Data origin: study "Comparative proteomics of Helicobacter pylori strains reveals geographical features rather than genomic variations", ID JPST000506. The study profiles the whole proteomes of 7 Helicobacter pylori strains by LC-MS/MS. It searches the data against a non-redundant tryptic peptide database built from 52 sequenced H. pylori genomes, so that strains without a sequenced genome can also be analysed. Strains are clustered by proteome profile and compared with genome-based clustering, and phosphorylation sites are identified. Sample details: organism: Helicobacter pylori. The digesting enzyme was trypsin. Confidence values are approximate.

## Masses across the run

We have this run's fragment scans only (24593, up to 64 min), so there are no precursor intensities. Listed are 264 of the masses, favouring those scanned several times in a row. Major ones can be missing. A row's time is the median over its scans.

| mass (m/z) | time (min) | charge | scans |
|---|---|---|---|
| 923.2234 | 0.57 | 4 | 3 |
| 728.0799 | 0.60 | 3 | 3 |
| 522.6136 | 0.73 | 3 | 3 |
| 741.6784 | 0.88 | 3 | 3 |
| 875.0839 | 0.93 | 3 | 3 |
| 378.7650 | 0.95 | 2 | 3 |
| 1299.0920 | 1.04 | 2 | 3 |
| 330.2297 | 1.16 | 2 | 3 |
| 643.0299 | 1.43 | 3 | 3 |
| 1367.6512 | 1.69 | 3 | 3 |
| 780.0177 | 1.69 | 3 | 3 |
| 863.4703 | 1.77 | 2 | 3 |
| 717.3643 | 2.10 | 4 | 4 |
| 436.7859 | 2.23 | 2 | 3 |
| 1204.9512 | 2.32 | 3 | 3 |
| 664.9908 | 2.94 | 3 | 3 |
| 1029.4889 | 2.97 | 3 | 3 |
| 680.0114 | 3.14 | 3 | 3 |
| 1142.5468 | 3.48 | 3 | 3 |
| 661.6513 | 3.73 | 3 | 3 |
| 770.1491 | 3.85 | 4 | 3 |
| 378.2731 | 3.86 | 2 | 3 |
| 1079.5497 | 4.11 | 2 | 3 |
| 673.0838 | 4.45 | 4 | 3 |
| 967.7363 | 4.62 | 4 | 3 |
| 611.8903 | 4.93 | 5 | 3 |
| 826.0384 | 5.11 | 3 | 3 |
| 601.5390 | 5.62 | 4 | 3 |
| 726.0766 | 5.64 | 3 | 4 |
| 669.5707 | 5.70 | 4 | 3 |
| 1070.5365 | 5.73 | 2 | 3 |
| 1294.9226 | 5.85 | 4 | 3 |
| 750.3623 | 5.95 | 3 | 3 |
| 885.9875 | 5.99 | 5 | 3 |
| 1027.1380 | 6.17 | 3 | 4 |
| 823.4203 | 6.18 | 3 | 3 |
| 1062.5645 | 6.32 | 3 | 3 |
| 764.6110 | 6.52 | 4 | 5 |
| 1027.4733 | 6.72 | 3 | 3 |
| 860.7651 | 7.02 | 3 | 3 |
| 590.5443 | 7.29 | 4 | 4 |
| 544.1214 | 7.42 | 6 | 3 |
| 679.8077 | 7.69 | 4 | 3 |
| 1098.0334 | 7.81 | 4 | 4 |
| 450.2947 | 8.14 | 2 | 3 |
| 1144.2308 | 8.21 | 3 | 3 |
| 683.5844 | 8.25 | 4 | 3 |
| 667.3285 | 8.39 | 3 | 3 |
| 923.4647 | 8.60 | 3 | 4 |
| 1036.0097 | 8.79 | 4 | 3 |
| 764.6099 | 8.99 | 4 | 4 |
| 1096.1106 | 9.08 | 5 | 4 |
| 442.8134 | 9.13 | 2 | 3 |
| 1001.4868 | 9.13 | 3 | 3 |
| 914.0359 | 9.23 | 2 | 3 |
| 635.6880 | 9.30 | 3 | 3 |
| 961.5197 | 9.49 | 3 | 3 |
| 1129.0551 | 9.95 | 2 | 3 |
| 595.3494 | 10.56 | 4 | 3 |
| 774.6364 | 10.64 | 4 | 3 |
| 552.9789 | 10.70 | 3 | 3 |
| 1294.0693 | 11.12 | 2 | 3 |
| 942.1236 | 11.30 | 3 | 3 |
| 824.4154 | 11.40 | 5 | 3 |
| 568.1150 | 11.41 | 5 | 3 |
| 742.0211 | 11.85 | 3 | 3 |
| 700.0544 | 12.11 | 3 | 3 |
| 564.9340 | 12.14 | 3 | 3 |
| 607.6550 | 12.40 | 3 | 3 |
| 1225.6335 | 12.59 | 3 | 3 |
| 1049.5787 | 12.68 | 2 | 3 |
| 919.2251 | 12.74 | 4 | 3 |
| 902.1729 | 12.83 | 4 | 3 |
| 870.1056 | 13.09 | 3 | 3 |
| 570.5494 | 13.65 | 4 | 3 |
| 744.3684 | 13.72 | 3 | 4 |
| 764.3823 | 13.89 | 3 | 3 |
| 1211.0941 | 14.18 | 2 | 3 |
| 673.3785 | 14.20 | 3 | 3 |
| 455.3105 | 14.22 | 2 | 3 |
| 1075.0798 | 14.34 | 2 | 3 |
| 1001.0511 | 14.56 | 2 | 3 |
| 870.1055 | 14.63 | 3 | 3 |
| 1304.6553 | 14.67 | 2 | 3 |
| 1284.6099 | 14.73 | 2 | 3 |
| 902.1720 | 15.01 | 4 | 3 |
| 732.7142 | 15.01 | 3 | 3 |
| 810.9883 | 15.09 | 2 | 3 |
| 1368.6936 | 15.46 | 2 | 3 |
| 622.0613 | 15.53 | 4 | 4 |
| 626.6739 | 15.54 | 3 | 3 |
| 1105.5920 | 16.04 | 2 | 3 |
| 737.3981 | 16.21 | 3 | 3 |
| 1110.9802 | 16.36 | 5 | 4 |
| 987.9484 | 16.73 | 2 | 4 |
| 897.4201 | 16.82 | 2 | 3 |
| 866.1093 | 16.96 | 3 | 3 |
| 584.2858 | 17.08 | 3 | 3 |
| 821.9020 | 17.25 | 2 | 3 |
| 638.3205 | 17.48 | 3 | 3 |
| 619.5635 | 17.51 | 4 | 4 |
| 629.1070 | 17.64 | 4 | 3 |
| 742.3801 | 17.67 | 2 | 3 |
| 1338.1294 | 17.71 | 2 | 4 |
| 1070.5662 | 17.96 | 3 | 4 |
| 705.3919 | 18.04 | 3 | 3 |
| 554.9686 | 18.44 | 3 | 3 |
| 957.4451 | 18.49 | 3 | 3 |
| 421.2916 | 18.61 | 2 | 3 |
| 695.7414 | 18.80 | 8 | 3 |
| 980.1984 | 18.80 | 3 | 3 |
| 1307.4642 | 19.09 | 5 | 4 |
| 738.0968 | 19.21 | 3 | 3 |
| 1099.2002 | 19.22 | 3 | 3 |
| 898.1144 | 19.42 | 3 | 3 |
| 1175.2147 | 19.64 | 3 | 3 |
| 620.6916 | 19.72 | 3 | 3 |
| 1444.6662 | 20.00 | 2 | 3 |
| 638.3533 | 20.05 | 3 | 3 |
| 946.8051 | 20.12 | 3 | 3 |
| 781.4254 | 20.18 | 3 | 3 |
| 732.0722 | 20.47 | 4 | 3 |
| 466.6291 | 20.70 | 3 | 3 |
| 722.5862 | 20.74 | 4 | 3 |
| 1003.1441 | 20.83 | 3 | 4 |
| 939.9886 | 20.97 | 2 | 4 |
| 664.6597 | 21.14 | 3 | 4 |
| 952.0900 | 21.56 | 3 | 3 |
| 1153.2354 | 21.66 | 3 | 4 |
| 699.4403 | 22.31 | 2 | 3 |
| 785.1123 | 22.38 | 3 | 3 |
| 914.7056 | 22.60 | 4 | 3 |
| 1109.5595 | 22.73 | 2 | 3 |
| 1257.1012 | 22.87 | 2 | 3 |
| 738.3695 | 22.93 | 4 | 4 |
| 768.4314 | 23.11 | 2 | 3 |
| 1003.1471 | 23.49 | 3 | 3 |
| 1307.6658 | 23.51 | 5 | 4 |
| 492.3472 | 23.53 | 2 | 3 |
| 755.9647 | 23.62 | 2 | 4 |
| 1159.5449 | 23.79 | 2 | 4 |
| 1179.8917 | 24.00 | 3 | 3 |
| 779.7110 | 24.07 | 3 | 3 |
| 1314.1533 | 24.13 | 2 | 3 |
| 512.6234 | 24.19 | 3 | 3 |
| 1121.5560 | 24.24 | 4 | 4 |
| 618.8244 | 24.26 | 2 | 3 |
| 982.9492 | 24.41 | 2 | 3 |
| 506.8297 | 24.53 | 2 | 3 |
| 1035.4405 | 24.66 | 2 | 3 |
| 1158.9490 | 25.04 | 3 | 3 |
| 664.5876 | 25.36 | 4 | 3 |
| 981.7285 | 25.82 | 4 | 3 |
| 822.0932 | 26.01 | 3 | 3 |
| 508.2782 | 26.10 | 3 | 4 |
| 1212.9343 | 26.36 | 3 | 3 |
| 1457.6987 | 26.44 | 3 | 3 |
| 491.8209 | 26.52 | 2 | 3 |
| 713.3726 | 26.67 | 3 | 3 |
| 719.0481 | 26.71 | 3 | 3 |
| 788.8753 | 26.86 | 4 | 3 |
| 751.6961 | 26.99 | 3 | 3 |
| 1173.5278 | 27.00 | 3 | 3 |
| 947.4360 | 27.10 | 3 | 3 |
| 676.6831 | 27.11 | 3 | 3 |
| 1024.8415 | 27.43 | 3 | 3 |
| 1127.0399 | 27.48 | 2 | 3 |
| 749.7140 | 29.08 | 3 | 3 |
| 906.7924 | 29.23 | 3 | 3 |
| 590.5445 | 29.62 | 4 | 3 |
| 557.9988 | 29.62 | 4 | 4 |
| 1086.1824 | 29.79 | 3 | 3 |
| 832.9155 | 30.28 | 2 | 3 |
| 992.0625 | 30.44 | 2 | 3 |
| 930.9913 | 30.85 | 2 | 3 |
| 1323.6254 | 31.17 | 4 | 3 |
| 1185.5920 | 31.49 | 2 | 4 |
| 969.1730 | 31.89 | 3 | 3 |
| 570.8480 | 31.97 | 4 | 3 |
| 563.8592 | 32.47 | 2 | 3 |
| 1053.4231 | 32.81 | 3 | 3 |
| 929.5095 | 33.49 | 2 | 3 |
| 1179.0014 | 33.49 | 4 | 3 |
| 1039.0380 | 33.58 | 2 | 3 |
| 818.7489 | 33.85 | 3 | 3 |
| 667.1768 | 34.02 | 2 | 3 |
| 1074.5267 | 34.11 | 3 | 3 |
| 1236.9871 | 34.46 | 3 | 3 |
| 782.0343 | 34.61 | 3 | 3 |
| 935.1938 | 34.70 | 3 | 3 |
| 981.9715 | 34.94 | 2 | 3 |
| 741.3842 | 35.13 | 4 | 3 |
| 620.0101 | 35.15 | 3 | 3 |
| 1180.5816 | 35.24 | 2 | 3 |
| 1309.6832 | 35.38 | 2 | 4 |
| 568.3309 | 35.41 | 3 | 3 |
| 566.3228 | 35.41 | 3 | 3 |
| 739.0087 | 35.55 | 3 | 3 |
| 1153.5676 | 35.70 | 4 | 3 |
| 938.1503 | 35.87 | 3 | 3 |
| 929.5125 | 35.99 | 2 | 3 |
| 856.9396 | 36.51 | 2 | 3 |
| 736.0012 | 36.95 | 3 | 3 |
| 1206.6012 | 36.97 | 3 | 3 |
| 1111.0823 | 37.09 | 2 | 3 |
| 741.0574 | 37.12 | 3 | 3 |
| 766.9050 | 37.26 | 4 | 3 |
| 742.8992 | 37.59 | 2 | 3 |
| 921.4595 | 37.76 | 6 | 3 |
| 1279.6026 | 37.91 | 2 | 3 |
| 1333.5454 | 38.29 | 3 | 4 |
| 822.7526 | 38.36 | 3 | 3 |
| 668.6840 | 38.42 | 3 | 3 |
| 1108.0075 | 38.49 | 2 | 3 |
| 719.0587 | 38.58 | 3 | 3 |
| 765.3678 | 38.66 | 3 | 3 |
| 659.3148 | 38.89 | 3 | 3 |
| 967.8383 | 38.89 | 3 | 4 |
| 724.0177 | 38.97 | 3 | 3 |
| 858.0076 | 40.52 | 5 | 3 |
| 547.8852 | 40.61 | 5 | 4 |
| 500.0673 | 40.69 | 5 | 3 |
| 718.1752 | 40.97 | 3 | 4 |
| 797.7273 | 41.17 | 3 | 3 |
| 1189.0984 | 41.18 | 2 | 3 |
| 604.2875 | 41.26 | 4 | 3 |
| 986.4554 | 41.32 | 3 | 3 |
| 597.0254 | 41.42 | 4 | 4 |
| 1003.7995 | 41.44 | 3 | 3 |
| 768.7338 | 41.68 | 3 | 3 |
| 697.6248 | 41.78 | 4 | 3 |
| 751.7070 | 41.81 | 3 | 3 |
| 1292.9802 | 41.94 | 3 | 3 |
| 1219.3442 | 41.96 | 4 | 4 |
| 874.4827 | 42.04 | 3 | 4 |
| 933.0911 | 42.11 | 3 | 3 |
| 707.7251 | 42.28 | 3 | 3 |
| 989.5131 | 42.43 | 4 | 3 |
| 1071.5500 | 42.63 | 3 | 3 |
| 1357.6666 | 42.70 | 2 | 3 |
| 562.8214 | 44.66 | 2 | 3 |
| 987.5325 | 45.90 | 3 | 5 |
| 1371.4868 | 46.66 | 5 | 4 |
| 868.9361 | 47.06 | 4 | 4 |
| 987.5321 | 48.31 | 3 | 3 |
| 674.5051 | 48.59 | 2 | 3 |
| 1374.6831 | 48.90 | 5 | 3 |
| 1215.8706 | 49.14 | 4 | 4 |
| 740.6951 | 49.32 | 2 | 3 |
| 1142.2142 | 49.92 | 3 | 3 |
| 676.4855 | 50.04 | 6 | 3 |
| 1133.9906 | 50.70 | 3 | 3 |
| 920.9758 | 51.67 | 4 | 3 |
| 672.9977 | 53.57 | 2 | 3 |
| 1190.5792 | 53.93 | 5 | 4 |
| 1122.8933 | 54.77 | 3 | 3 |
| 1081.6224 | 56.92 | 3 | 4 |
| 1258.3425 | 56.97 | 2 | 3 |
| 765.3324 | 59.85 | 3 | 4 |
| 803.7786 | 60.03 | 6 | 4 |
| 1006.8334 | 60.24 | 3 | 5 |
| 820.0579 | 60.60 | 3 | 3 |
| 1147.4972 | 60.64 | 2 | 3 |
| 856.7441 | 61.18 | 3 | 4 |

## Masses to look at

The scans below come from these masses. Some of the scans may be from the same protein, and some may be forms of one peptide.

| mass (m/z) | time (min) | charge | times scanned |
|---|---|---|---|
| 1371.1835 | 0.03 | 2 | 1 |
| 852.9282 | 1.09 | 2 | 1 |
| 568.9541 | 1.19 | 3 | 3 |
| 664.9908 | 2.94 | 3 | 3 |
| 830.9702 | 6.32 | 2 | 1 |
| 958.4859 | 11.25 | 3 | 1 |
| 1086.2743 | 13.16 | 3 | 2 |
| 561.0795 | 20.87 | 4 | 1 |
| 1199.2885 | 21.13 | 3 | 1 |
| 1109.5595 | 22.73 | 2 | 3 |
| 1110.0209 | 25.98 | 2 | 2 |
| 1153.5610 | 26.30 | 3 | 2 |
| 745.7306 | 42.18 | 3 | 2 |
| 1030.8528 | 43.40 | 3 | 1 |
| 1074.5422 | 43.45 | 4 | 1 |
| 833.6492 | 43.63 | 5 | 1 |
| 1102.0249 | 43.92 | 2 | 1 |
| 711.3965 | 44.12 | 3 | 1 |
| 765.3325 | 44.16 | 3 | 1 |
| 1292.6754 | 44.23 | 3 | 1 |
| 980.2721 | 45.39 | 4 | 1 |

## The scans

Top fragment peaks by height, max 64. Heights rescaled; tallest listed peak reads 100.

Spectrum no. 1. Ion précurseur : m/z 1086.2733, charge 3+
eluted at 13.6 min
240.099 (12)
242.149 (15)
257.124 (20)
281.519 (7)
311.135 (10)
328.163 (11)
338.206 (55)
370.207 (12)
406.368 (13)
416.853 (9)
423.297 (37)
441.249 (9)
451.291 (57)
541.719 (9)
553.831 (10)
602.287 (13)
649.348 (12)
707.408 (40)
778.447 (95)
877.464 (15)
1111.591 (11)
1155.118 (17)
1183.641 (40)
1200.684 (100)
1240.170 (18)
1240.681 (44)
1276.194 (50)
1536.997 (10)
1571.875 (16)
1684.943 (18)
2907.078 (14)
Peak labels: 649.348 [y6] | 877.464 [y8 +LD] | 1200.684 [y11 +PII] | 1684.943 [y15] | 1155.118 [y21++] | 1183.641 [y22++ +G] | 1240.170 [y23++ +L] | 338.206 [b3 +(pyro)-QIL] | 451.291 [b4 +I] | 707.408 [b6 +QQ] | 778.447 [b7 +A] | 423.297 [a4] | 242.149 [internal IQ] | 257.124 [internal QQ] | 328.163 [internal QQA] | 370.207 [internal IQQ] | 441.249 [internal IQQA] | 1240.681 [y23++ isotope]
ID: (pyro)-QILIQQALGSNNPIVYAHLPIILDETSGKK
Confidence: 90%
Source protein: a variant or close relative of GlutamylGlutaminyl-tRNA synthetase (gltX2, O25360)

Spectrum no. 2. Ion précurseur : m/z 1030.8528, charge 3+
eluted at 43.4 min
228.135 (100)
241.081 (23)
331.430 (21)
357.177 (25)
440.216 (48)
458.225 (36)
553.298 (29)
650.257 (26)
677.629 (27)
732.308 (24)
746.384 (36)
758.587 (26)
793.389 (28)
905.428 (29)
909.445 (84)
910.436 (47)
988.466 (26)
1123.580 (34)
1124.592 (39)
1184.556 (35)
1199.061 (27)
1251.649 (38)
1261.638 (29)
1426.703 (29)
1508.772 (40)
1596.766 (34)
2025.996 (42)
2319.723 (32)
Peak labels: 746.384 [y6] | 909.445 [y7 +Y] | 1123.580 [y9 +TL] | 1251.649 [y10 +Q] | 1508.772 [y13 +GSL] | 228.135 [b2 +NL] | 357.177 [b3 +E] | 458.225 [b4 +T] | 440.216 [b4-H2O] | 553.298 [b5-H2O] | 1124.592 [y9 isotope]
ID: NLETIGQFYSATGLSGSLQTLYYAEVHK
Confidence: 90%
Source protein: a variant or close relative of Metalloendopeptidase like protein (NCTC13338_01021, A0A377IRH3)

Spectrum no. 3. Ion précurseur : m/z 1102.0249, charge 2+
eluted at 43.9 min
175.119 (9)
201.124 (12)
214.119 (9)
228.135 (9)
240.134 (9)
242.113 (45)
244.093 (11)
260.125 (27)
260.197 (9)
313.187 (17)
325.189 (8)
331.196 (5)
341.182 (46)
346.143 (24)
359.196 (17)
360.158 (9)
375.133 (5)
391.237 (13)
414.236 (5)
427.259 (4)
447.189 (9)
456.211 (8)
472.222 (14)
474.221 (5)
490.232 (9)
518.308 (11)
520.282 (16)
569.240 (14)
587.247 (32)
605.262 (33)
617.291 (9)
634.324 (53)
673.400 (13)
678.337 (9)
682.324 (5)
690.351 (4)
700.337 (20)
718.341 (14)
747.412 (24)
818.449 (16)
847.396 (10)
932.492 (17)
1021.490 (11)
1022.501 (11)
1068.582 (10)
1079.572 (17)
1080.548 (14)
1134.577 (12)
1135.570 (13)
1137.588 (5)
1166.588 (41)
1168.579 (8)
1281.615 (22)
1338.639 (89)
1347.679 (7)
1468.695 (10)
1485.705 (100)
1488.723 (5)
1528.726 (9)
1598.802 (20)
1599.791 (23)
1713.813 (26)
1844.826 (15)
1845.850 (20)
Peak labels: 260.197 [y2 +IK] | 391.237 [y3 +M] | 520.282 [y4 +E] | 634.324 [y5 +N] | 747.412 [y6 +I] | 818.449 [y7 +A] | 932.492 [y8 +N] | 1079.572 [y9 +F] | 1166.588 [y10 +S] | 1281.615 [y11 +D] | 1338.639 [y12 +G] | 1485.705 [y13 +F] | 1598.802 [y14 +I] | 1713.813 [y15 +D] | 1844.826 [y16 +M] | 260.125 [b3 +TGT] | 359.196 [b4 +V] | 490.232 [b5 +M] | 605.262 [b6 +D] | 718.341 [b7 +I] | 617.291 [y5-NH3] | 1468.695 [y13-NH3] | 242.113 [b3-H2O] | 341.182 [b4-H2O] | 472.222 [b5-H2O] | 587.247 [b6-H2O] | 700.337 [b7-H2O] | 847.396 [b8-H2O] | 331.196 [a4] | 690.351 [a7] | 201.124 [internal TV] | 228.135 [internal IN] | 244.093 [internal NE] | 346.143 [internal VMD] | 360.158 [internal MDI] | 375.133 [internal NEM] | 447.189 [internal TVMD]
ID: TGTVMDIFGDSFNAINEMIK
Confidence: 99%
Source protein: Membrane protein (AA977_06275, A0A1A9HG64)

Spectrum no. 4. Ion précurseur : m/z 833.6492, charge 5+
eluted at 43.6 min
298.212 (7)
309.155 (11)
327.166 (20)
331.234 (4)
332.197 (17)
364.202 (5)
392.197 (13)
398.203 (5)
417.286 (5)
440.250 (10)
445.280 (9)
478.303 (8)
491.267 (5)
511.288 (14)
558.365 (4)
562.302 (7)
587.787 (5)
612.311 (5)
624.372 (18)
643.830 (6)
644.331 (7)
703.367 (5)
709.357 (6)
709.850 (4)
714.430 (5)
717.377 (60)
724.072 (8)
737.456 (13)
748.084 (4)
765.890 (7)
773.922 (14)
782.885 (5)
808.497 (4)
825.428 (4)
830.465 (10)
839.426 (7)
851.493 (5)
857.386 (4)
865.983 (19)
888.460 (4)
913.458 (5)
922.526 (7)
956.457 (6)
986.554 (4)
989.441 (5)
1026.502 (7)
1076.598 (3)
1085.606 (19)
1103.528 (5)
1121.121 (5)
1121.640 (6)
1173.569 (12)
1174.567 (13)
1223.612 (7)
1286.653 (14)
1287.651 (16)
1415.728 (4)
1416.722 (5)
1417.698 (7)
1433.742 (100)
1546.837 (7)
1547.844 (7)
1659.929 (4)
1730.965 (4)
Peak labels: 331.234 [y3 +ALK] | 478.303 [y4 +F] | 714.430 [y6 +HV] | 851.493 [y7 +H] | 1223.612 [y10 +NEE] | 612.311 [y10++] | 1546.837 [y13 +IPI] | 773.922 [y13++] | 1659.929 [y14 +L] | 830.465 [y14++] | 1730.965 [y15 +A] | 865.983 [y15++] | 922.526 [y16++ +I] | 986.554 [y17++ +Q] | 1085.606 [y19++ +PT] | 724.072 [y19+++] | 1121.121 [y20++ +A] | 332.197 [b3 +FIA] | 445.280 [b4 +I] | 558.365 [b5 +L] | 1286.653 [b12] | 643.830 [b12++] | 765.890 [b14++ +FP] | 839.426 [b15++ +F] | 1076.598 [y19-H2O++] | 417.286 [a4] | 298.212 [internal IAI] | 309.155 [internal PTQ-H2O] | 327.166 [internal PTQ] | 392.197 [internal FPF] | 398.203 [internal APTQ] | 440.250 [internal PTQI] | 491.267 [internal PFFV] | 511.288 [internal PTQIA] | 562.302 [internal PFFVA] | 624.372 [internal PTQIAL] | 644.331 [b12++ isotope] | 1287.651 [b12 isotope] | 1547.844 [y13 isotope]
ID: FIAILSEHFGGNFPFFVAPTQIALIPINEEHHVFALK
Confidence: 99%
Source protein: Threonine--tRNA ligase (thrS, P56071)

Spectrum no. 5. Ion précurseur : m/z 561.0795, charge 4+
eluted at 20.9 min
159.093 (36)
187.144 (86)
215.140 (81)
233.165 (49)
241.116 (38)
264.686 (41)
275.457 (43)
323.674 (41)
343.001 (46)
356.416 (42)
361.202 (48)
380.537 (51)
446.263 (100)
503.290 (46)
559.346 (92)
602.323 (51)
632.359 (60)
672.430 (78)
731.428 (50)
Peak labels: 446.263 [y4] | 559.346 [y5 +L] | 672.430 [y6 +L] | 215.140 [b2 +IT] | 187.144 [a2]
ID: ITPYKPAILENLSQLLGLEK selected as M+1
Confidence: 60%
Source protein: Bifunctional enzyme IspD/IspF (ispDF, O25664), if the peptide is right

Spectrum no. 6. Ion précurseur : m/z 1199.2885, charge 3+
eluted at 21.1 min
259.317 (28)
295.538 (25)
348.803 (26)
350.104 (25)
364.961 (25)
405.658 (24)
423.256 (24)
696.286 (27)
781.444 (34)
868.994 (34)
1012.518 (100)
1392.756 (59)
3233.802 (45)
Peak labels: 423.256 [y3 +LYK] | 781.444 [y7] | 1012.518 [y9 +C(cam)A] | 1392.756 [y13]
ID: AEIM(ox)DLLSPIGGVYQAGTLSGNPLAVC(cam)AGLSTLYK
Confidence: 60%
Source protein: Glutamate-1-semialdehyde 2,1-aminomutase (hemL, A0ABD6QY22), if the peptide is right

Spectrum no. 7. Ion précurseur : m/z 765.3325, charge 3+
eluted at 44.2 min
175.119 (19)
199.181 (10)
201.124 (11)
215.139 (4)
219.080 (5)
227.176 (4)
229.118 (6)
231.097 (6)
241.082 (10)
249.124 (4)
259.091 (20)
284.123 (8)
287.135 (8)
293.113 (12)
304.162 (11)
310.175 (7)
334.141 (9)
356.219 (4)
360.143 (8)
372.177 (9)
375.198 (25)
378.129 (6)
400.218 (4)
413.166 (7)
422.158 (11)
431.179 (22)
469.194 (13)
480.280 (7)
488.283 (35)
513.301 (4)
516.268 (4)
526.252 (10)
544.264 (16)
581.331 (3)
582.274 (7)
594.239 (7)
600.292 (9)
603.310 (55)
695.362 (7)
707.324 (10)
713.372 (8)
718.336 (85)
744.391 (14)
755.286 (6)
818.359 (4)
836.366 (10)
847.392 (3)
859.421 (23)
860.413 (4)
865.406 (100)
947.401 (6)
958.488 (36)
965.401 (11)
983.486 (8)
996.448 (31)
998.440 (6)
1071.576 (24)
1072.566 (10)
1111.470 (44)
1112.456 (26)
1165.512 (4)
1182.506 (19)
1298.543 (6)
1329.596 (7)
Peak labels: 175.119 [y1 +R] | 304.162 [y2 +E] | 375.198 [y3 +A] | 488.283 [y4 +L] | 603.310 [y5 +D] | 718.336 [y6 +D] | 865.406 [y7 +F] | 996.448 [y8 +M] | 1111.470 [y9 +D] | 1182.506 [y10 +A] | 1329.596 [y11 +F] | 431.179 [b4] | 544.264 [b5 +I] | 707.324 [b6 +Y] | 836.366 [b7 +E] | 965.401 [b8 +E] | 1298.543 [b11 +FAD] | 287.135 [y2-NH3] | 847.392 [y7-H2O] | 284.123 [b3-H2O] | 413.166 [b4-H2O] | 526.252 [b5-H2O] | 818.359 [b7-H2O] | 947.401 [b8-H2O] | 1165.512 [b10-H2O] | 516.268 [a5] | 201.124 [internal DL-CO] | 229.118 [internal DL] | 231.097 [internal TE] | 293.113 [internal YE] | 334.141 [internal FAD] | 360.143 [internal TEE] | 378.129 [internal FDD] | 422.158 [internal YEE]
ID: ATEEIYEEFADMFDDLAER
Confidence: 99%
Source protein: DNA protection during starvation protein (dps, P43313)
Further peaks fit a co-eluting peptide: EELDLIITNALIVDYTGIYK/3 at m/z 766.08, with 259.091 [b2] | 310.175 [y2] | 372.177 [b3] | 480.280 [y4] | 581.331 [y5] | 600.292 [b5] | 713.372 [b6] | 744.391 [y6] | 859.421 [y7] | 958.488 [y8] | 1071.576 [y9]

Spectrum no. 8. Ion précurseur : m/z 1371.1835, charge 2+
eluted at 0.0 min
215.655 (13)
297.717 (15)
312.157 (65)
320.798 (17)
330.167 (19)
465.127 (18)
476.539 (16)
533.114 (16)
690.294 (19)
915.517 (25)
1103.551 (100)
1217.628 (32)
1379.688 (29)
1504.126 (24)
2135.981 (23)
Peak labels: 1103.551 [y10] | 1379.688 [y12 +YL] | 330.167 [b3 +DTL] | 312.157 [b3-H2O]
ID: DTLIYPYSFYVYLPVQNGENFAK
Confidence: 60%
Source protein: Succinyldiaminopimelate transaminase (F7218_07455, A0A7K1P1V2), if the peptide is right

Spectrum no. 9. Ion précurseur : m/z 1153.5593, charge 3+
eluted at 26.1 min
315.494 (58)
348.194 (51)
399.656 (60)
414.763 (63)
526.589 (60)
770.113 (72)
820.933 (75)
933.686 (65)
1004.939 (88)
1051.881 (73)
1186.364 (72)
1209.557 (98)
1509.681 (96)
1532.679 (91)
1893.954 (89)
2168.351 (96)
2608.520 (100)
Peak labels: nothing assigned
ID: none found

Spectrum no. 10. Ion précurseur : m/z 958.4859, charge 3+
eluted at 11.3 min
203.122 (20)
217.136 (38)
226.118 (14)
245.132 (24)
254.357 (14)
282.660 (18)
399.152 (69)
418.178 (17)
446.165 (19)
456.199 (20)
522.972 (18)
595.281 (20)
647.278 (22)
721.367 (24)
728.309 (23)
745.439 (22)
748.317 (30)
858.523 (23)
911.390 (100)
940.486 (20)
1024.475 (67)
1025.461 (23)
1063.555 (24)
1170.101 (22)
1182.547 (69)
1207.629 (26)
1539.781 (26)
Peak labels: nothing assigned
ID: no reliable match

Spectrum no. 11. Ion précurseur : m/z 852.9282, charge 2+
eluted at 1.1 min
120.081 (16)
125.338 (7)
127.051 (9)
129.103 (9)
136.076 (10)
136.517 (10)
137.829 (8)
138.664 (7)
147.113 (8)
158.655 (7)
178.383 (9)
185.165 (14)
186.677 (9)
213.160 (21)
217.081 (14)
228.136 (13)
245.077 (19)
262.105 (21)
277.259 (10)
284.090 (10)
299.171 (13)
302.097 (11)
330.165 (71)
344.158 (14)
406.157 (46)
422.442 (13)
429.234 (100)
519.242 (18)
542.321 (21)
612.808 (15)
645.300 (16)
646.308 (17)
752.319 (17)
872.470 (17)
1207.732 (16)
Peak labels: 262.105 [y2 +NE] | 406.157 [y4 +SG] | 519.242 [y5 +L] | 217.081 [b2 +TD] | 330.165 [b3 +I] | 429.234 [b4 +V] | 542.321 [b5 +I] | 245.077 [y2-NH3] | 302.097 [y3-NH3] | 185.165 [internal IV-CO] | 213.160 [internal IV] | 228.136 [internal NI] | 299.171 [internal ANI]
ID: TDIVIQSMANILSGNE
Confidence: 90%
Source protein: DUF2018 family protein (BIZ48_00620, A0A1Q9JB95)

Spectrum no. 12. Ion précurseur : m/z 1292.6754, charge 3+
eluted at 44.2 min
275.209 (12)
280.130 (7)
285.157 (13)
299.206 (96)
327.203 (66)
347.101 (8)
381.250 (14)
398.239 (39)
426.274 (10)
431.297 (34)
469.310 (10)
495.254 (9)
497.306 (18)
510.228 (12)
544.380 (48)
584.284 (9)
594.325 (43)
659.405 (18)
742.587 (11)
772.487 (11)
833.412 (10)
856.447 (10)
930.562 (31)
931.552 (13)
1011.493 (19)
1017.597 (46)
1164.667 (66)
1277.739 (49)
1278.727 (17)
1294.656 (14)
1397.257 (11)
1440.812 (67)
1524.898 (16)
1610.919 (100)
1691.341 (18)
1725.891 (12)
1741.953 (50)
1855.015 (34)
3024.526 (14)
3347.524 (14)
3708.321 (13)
Peak labels: 275.209 [y2 +KK] | 431.297 [y4 +GV] | 544.380 [y5 +L] | 659.405 [y6 +D] | 772.487 [y7 +L] | 930.562 [y9 +SA] | 1017.597 [y10 +S] | 1164.667 [y11 +F] | 1277.739 [y12 +L] | 1440.812 [y13 +Y] | 1610.919 [y15 +GL] | 1741.953 [y16 +M] | 1855.015 [y17 +L] | 1725.891 [y31++] | 327.203 [b4] | 426.274 [b5 +V] | 497.306 [b6 +A] | 856.447 [b9 +NMN] | 594.325 [b7-NH3] | 299.206 [a4] | 469.310 [a6] | 285.157 [internal VAN] | 398.239 [internal IVAN]
ID: VGGIVANMNDLSTYMVENLLMGLYLFSSALDLGVKK
Confidence: 90%
Source protein: GDP-L-fucose synthase (fcl, A0AB36KGJ4)

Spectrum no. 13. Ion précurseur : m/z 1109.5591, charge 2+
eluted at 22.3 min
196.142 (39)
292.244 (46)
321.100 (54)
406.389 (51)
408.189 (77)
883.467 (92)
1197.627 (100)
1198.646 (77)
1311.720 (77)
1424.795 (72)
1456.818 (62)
Peak labels: 883.467 [y7] | 1197.627 [y10 +SNL] | 408.189 [internal PYF]
ID: EEEPYFLISNLPYYIATR
Confidence: 60%
Source protein: Ribosomal RNA small subunit methyltransferase A (rsmA, A0AAW9KQ42), if the peptide is right

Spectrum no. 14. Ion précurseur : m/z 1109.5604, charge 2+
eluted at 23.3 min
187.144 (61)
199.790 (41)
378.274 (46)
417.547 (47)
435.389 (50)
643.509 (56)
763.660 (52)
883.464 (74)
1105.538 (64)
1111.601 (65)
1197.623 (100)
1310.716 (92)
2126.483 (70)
Peak labels: 883.464 [y7] | 1197.623 [y10 +SNL] | 1310.716 [y11 +I]
ID: EEEPYFLISNLPYYIATR
Confidence: 60%
Source protein: Ribosomal RNA small subunit methyltransferase A (rsmA, A0AAW9KQ42), if the peptide is right

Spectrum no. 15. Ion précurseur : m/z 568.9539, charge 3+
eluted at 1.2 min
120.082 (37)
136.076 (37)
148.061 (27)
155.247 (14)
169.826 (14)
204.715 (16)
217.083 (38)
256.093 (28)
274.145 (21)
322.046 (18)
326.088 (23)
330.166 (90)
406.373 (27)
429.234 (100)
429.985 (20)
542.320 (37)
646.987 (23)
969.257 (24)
The same neutral mass as scan 11, in a different charge state and at about the same time. Shared peaks include scan 11's b2, b3, b4 and b5.
Peak labels: 148.061 [y1 +E] | 217.083 [b2 +TD] | 330.166 [b3 +I] | 429.234 [b4 +V] | 542.320 [b5 +I]
ID: TDIVIQSMANILSGNE
Confidence: 90%
Source protein: DUF2018 family protein (BIZ48_00620, A0A1Q9JB95)

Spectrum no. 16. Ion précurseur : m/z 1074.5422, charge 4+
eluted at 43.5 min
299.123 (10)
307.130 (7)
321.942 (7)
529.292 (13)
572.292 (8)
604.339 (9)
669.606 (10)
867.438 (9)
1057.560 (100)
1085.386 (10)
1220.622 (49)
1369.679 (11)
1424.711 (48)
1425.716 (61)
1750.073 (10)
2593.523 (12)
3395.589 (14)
Peak labels: 604.339 [y6] | 1057.560 [y10] | 1220.622 [y11 +Y] | 1424.711 [y13 +GF] | 1425.716 [y13 isotope]
ID: LC(cam)ANLSVYIGNASGPLHVNALFDNQSIGFYPNELSASIAR selected as M+2
Confidence: 45%
Source protein: Glycosyltransferase family 9 protein (HGK51_06140, A0ABD7CEE0), if the peptide is right

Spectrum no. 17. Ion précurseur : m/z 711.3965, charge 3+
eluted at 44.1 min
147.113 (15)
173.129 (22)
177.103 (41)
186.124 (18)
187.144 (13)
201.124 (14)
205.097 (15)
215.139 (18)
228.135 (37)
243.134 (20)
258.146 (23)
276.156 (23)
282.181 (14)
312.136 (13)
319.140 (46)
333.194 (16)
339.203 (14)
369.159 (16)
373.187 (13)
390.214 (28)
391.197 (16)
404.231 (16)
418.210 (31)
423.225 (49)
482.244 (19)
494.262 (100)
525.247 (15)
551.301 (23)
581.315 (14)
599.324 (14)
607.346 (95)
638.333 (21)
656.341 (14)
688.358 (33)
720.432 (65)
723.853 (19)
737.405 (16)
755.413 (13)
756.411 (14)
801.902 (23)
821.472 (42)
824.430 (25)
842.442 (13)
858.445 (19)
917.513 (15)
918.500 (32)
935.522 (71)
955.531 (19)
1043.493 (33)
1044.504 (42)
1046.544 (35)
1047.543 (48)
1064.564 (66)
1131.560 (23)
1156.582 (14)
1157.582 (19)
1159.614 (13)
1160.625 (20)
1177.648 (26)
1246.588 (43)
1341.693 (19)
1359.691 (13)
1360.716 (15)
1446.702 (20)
Peak labels: 147.113 [y1 +K] | 276.156 [y2 +E] | 423.225 [y3 +F] | 494.262 [y4 +A] | 607.346 [y5 +I] | 720.432 [y6 +L] | 821.472 [y7 +T] | 935.522 [y8 +N] | 1064.564 [y9 +E] | 1177.648 [y10 +L] | 656.341 [b7] | 755.413 [b8 +V] | 842.442 [b9 +S] | 955.531 [b10 +L] | 258.146 [y2-H2O] | 917.513 [y8-H2O] | 918.500 [y8-NH3] | 1046.544 [y9-H2O] | 1047.543 [y9-NH3] | 1160.625 [y10-NH3] | 525.247 [b6-H2O] | 638.333 [b7-H2O] | 737.405 [b8-H2O] | 824.430 [b9-H2O] | 186.124 [a3] | 173.129 [internal SL-CO] | 187.144 [internal TI-CO] | 201.124 [internal SL] | 215.139 [internal TI] | 243.134 [internal LE]
ID: GVGPMTIVSLLENTLIAFEK
Confidence: 99%
Source protein: Bifunctional protein FolD (folD, P56467)
Further peaks fit a co-eluting peptide: GFNVIGVSIDSEQVHFAWK/3 at m/z 711.70, with 205.097 [b2] | 319.140 [b3] | 333.194 [y2] | 404.231 [y3] | 418.210 [b4] | 551.301 [y4] | 688.358 [y5] | 1131.560 [y9] | 1246.588 [y10] | 1446.702 [y12]

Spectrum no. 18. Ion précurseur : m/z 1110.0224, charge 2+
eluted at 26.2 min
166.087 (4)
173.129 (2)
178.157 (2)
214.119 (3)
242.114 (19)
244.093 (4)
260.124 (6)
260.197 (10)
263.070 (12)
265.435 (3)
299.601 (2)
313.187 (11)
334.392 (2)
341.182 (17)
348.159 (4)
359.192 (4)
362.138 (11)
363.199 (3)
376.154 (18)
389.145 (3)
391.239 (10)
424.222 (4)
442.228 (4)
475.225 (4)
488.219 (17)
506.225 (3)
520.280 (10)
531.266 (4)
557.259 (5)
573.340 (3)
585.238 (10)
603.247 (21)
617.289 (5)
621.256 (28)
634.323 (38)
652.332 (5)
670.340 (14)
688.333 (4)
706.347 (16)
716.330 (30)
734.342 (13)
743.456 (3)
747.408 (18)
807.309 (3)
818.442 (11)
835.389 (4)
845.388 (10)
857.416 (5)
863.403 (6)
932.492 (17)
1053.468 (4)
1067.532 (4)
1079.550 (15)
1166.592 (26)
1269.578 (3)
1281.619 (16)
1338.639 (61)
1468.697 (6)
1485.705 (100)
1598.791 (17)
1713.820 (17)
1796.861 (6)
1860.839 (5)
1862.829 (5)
Compared with scan 3, this peptide measures about 16.00 Da heavier. Shared peaks include that scan's y8, y9, y10, y11, y12, y13, y14 and y15. Shifted by that mass: scan 3's b5 to 506.225, b6 to 621.256, b7 to 734.342, y16 to 1860.839.
Peak labels: 260.197 [y2 +IK] | 391.239 [y3 +M] | 520.280 [y4 +E] | 634.323 [y5 +N] | 747.408 [y6 +I] | 818.442 [y7 +A] | 932.492 [y8 +N] | 1079.550 [y9 +F] | 1166.592 [y10 +S] | 1281.619 [y11 +D] | 1338.639 [y12 +G] | 1485.705 [y13 +F] | 1598.791 [y14 +I] | 1713.820 [y15 +D] | 857.416 [y15++] | 1860.839 [y16 +M(ox)] | 260.124 [b3 +TGT] | 359.192 [b4 +V] | 506.225 [b5 +M(ox)] | 621.256 [b6 +D] | 734.342 [b7 +I] | 1053.468 [b10 +FGD] | 617.289 [y5-NH3] | 1468.697 [y13-NH3] | 1796.861 [y16-CH4SO] | 242.114 [b3-H2O] | 341.182 [b4-H2O] | 442.228 [b5-CH4SO] | 488.219 [b5-H2O] | 557.259 [b6-CH4SO] | 603.247 [b6-H2O] | 670.340 [b7-CH4SO] | 716.330 [b7-H2O] | 863.403 [b8-H2O] | 706.347 [a7] | 244.093 [internal NE] | 263.070 [internal M(ox)D] | 348.159 [internal TVM(ox)] | 362.138 [internal VM(ox)D] | 376.154 [internal M(ox)DI] | 475.225 [internal VM(ox)DI]
ID: TGTVM(ox)DIFGDSFNAINEMIK
Confidence: 99%
Source protein: Membrane protein (AA977_06275, A0A1A9HG64)

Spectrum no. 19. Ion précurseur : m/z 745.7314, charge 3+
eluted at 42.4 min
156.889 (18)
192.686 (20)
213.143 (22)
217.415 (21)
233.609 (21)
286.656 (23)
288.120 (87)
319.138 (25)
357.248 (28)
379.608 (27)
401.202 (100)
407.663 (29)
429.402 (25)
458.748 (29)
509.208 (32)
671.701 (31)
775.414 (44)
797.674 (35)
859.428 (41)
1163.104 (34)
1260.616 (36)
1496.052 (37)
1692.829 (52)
Peak labels: 775.414 [y7] | 1260.616 [y11] | 288.120 [b3 +SAE] | 401.202 [b4 +L]
ID: SAELIAVYKDEQIIDLESAK
Confidence: 60%
Source protein: Threonine--tRNA ligase (thrS, P56071), if the peptide is right

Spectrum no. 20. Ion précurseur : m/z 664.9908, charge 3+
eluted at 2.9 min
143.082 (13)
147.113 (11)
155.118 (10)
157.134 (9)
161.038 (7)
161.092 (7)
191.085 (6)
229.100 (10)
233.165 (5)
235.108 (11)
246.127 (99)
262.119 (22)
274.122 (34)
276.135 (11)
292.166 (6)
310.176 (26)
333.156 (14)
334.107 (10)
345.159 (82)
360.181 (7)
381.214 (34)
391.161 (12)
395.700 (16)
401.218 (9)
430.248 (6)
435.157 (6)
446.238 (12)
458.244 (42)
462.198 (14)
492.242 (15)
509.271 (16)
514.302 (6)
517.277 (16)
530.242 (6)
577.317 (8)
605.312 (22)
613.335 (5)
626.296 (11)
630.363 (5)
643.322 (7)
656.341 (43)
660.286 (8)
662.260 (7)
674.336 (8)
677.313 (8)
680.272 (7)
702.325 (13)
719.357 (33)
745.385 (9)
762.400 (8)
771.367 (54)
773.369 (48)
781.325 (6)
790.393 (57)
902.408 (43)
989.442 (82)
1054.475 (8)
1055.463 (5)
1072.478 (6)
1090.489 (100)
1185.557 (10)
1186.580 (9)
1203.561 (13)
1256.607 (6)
Peak labels: 147.113 [y1 +K] | 310.176 [y2 +Y] | 381.214 [y3 +A] | 509.271 [y4 +Q] | 656.341 [y5 +F] | 771.367 [y6 +D] | 902.408 [y7 +M] | 989.442 [y8 +S] | 1090.489 [y9 +T] | 274.122 [b2 +C(cam)L] | 345.159 [b3 +A] | 458.244 [b4 +L] | 605.312 [b5 +F] | 719.357 [b6 +N] | 790.393 [b7 +A] | 292.166 [y2-H2O] | 492.242 [y4-NH3] | 1072.478 [y9-H2O] | 1185.557 [y10-H2O] | 1256.607 [y11-H2O] | 702.325 [b6-NH3] | 773.369 [b7-NH3] | 246.127 [a2] | 430.248 [a4] | 577.317 [a5] | 762.400 [a7] | 235.108 [internal AY] | 262.119 [internal FN] | 276.135 [internal FQ] | 333.156 [internal FNA] | 334.107 [internal SMD] | 391.161 [internal DFQ] | 435.157 [internal TSMD] | 446.238 [internal ALFN] | 462.198 [internal DFQA]
ID: C(cam)LALFNALTSMDFQAYK
Confidence: 99%
Source protein: GlutamylGlutaminyl-tRNA synthetase (gltX2, O25360)

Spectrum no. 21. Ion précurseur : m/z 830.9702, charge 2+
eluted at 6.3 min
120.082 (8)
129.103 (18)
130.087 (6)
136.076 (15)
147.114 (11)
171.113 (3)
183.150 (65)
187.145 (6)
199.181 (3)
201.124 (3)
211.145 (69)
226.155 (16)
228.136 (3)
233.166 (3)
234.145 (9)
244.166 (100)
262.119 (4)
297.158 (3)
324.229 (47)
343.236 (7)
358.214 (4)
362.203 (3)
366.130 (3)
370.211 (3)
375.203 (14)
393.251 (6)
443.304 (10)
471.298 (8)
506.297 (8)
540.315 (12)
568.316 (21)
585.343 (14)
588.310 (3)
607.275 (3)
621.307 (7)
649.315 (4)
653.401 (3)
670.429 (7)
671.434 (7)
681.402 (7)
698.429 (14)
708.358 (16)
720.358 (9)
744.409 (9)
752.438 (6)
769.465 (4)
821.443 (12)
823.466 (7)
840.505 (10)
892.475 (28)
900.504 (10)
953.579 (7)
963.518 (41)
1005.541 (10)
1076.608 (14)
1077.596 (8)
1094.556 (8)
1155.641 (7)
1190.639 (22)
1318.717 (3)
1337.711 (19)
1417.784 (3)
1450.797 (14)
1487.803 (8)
Peak labels: 147.114 [y1 +K] | 244.166 [y2 +P] | 343.236 [y3 +V] | 506.297 [y4 +Y] | 708.358 [y6 +SD] | 821.443 [y7 +I] | 892.475 [y8 +A] | 963.518 [y9 +A] | 1076.608 [y10 +L] | 1190.639 [y11 +N] | 1337.711 [y12 +F] | 1450.797 [y13 +L] | 211.145 [b2 +PL] | 324.229 [b3 +L] | 471.298 [b4 +F] | 585.343 [b5 +N] | 698.429 [b6 +L] | 769.465 [b7 +A] | 840.505 [b8 +A] | 953.579 [b9 +I] | 1155.641 [b11 +SD] | 1318.717 [b12 +Y] | 1417.784 [b13 +V] | 129.103 [y1-H2O] | 130.087 [y1-NH3] | 226.155 [y2-H2O] | 568.316 [b5-NH3] | 681.402 [b6-NH3] | 752.438 [b7-NH3] | 823.466 [b8-NH3] | 183.150 [a2] | 443.304 [a4] | 670.429 [a6] | 201.124 [internal IS] | 228.136 [internal NL] | 262.119 [internal FN] | 366.130 [internal SDY] | 370.211 [internal NLAA] | 375.203 [internal LFN] | 120.082 [F immonium] | 136.076 [Y immonium]
ID: PLLFNLAAISDYVPK
Confidence: 99%
Source protein: Coenzyme A biosynthesis bifunctional protein CoaBC (coaBC, O25512)

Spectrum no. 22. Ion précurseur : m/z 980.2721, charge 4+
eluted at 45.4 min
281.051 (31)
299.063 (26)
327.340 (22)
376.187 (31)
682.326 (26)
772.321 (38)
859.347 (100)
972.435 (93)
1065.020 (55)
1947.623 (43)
Peak labels: 772.321 [y6] | 859.347 [y7 +S] | 972.435 [y8 +I] | 376.187 [b3 +LDF]
ID: LDFLQSATGLILALFMIAHMFLVSSILISDEAM(ox)YK
Confidence: 60%
Source protein: Fumarate reductase cytochrome b subunit (frdC, O06912), if the peptide is right

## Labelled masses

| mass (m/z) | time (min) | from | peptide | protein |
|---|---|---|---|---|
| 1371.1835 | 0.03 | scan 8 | DTLIYPYSFYVYLPVQNGENFAK (uncertain) | Succinyldiaminopimelate transaminase (A0A7K1P1V2), if the peptide is right |
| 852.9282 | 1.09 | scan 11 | TDIVIQSMANILSGNE | DUF2018 family protein (A0A1Q9JB95) |
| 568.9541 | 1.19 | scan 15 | TDIVIQSMANILSGNE | DUF2018 family protein (A0A1Q9JB95) |
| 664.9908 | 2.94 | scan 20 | C(cam)LALFNALTSMDFQAYK | gltX2 |
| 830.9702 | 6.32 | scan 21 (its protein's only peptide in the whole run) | PLLFNLAAISDYVPK | coaBC (rests on one peptide) |
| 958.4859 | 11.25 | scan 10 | unknown | - |
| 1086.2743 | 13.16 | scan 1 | (pyro)-QILIQQALGSNNPIVYAHLPIILDETSGKK | a variant or close relative of gltX2 |
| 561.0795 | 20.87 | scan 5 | ITPYKPAILENLSQLLGLEK selected as M+1 (uncertain) | ispDF, if the peptide is right |
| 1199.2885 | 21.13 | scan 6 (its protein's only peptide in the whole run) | AEIM(ox)DLLSPIGGVYQAGTLSGNPLAVC(cam)AGLSTLYK (uncertain) | hemL, if the peptide is right (rests on one peptide) |
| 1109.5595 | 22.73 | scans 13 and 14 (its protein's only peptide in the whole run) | EEEPYFLISNLPYYIATR (uncertain) | rsmA, if the peptide is right (rests on one peptide) |
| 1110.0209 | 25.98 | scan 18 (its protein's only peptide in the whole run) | TGTVM(ox)DIFGDSFNAINEMIK | Membrane protein (A0A1A9HG64) (rests on one peptide) |
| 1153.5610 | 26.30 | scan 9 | unknown | - |
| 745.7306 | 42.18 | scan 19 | SAELIAVYKDEQIIDLESAK (uncertain) | thrS, if the peptide is right |
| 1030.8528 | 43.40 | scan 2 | NLETIGQFYSATGLSGSLQTLYYAEVHK | a variant or close relative of Metalloendopeptidase like protein (A0A377IRH3) |
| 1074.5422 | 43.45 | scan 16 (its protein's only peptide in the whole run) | LC(cam)ANLSVYIGNASGPLHVNALFDNQSIGFYPNELSASIAR selected as M+2 (only a guess) | Glycosyltransferase family 9 protein (A0ABD7CEE0), if the peptide is right (rests on one peptide) |
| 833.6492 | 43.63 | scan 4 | FIAILSEHFGGNFPFFVAPTQIALIPINEEHHVFALK | thrS |
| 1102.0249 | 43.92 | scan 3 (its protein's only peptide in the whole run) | TGTVMDIFGDSFNAINEMIK | Membrane protein (A0A1A9HG64) (rests on one peptide) |
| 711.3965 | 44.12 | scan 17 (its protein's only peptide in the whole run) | GVGPMTIVSLLENTLIAFEK | folD (rests on one peptide) |
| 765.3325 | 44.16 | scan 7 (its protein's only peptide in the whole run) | ATEEIYEEFADMFDDLAER | dps (rests on one peptide) |
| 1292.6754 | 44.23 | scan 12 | VGGIVANMNDLSTYMVENLLMGLYLFSSALDLGVKK | fcl |
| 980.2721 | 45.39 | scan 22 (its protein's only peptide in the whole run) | LDFLQSATGLILALFMIAHMFLVSSILISDEAM(ox)YK (uncertain) | frdC, if the peptide is right (rests on one peptide) |

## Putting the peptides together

- Scans 1 and 20: 2 peptides of GlutamylGlutaminyl-tRNA synthetase (gltX2, O25360) or of its close relatives.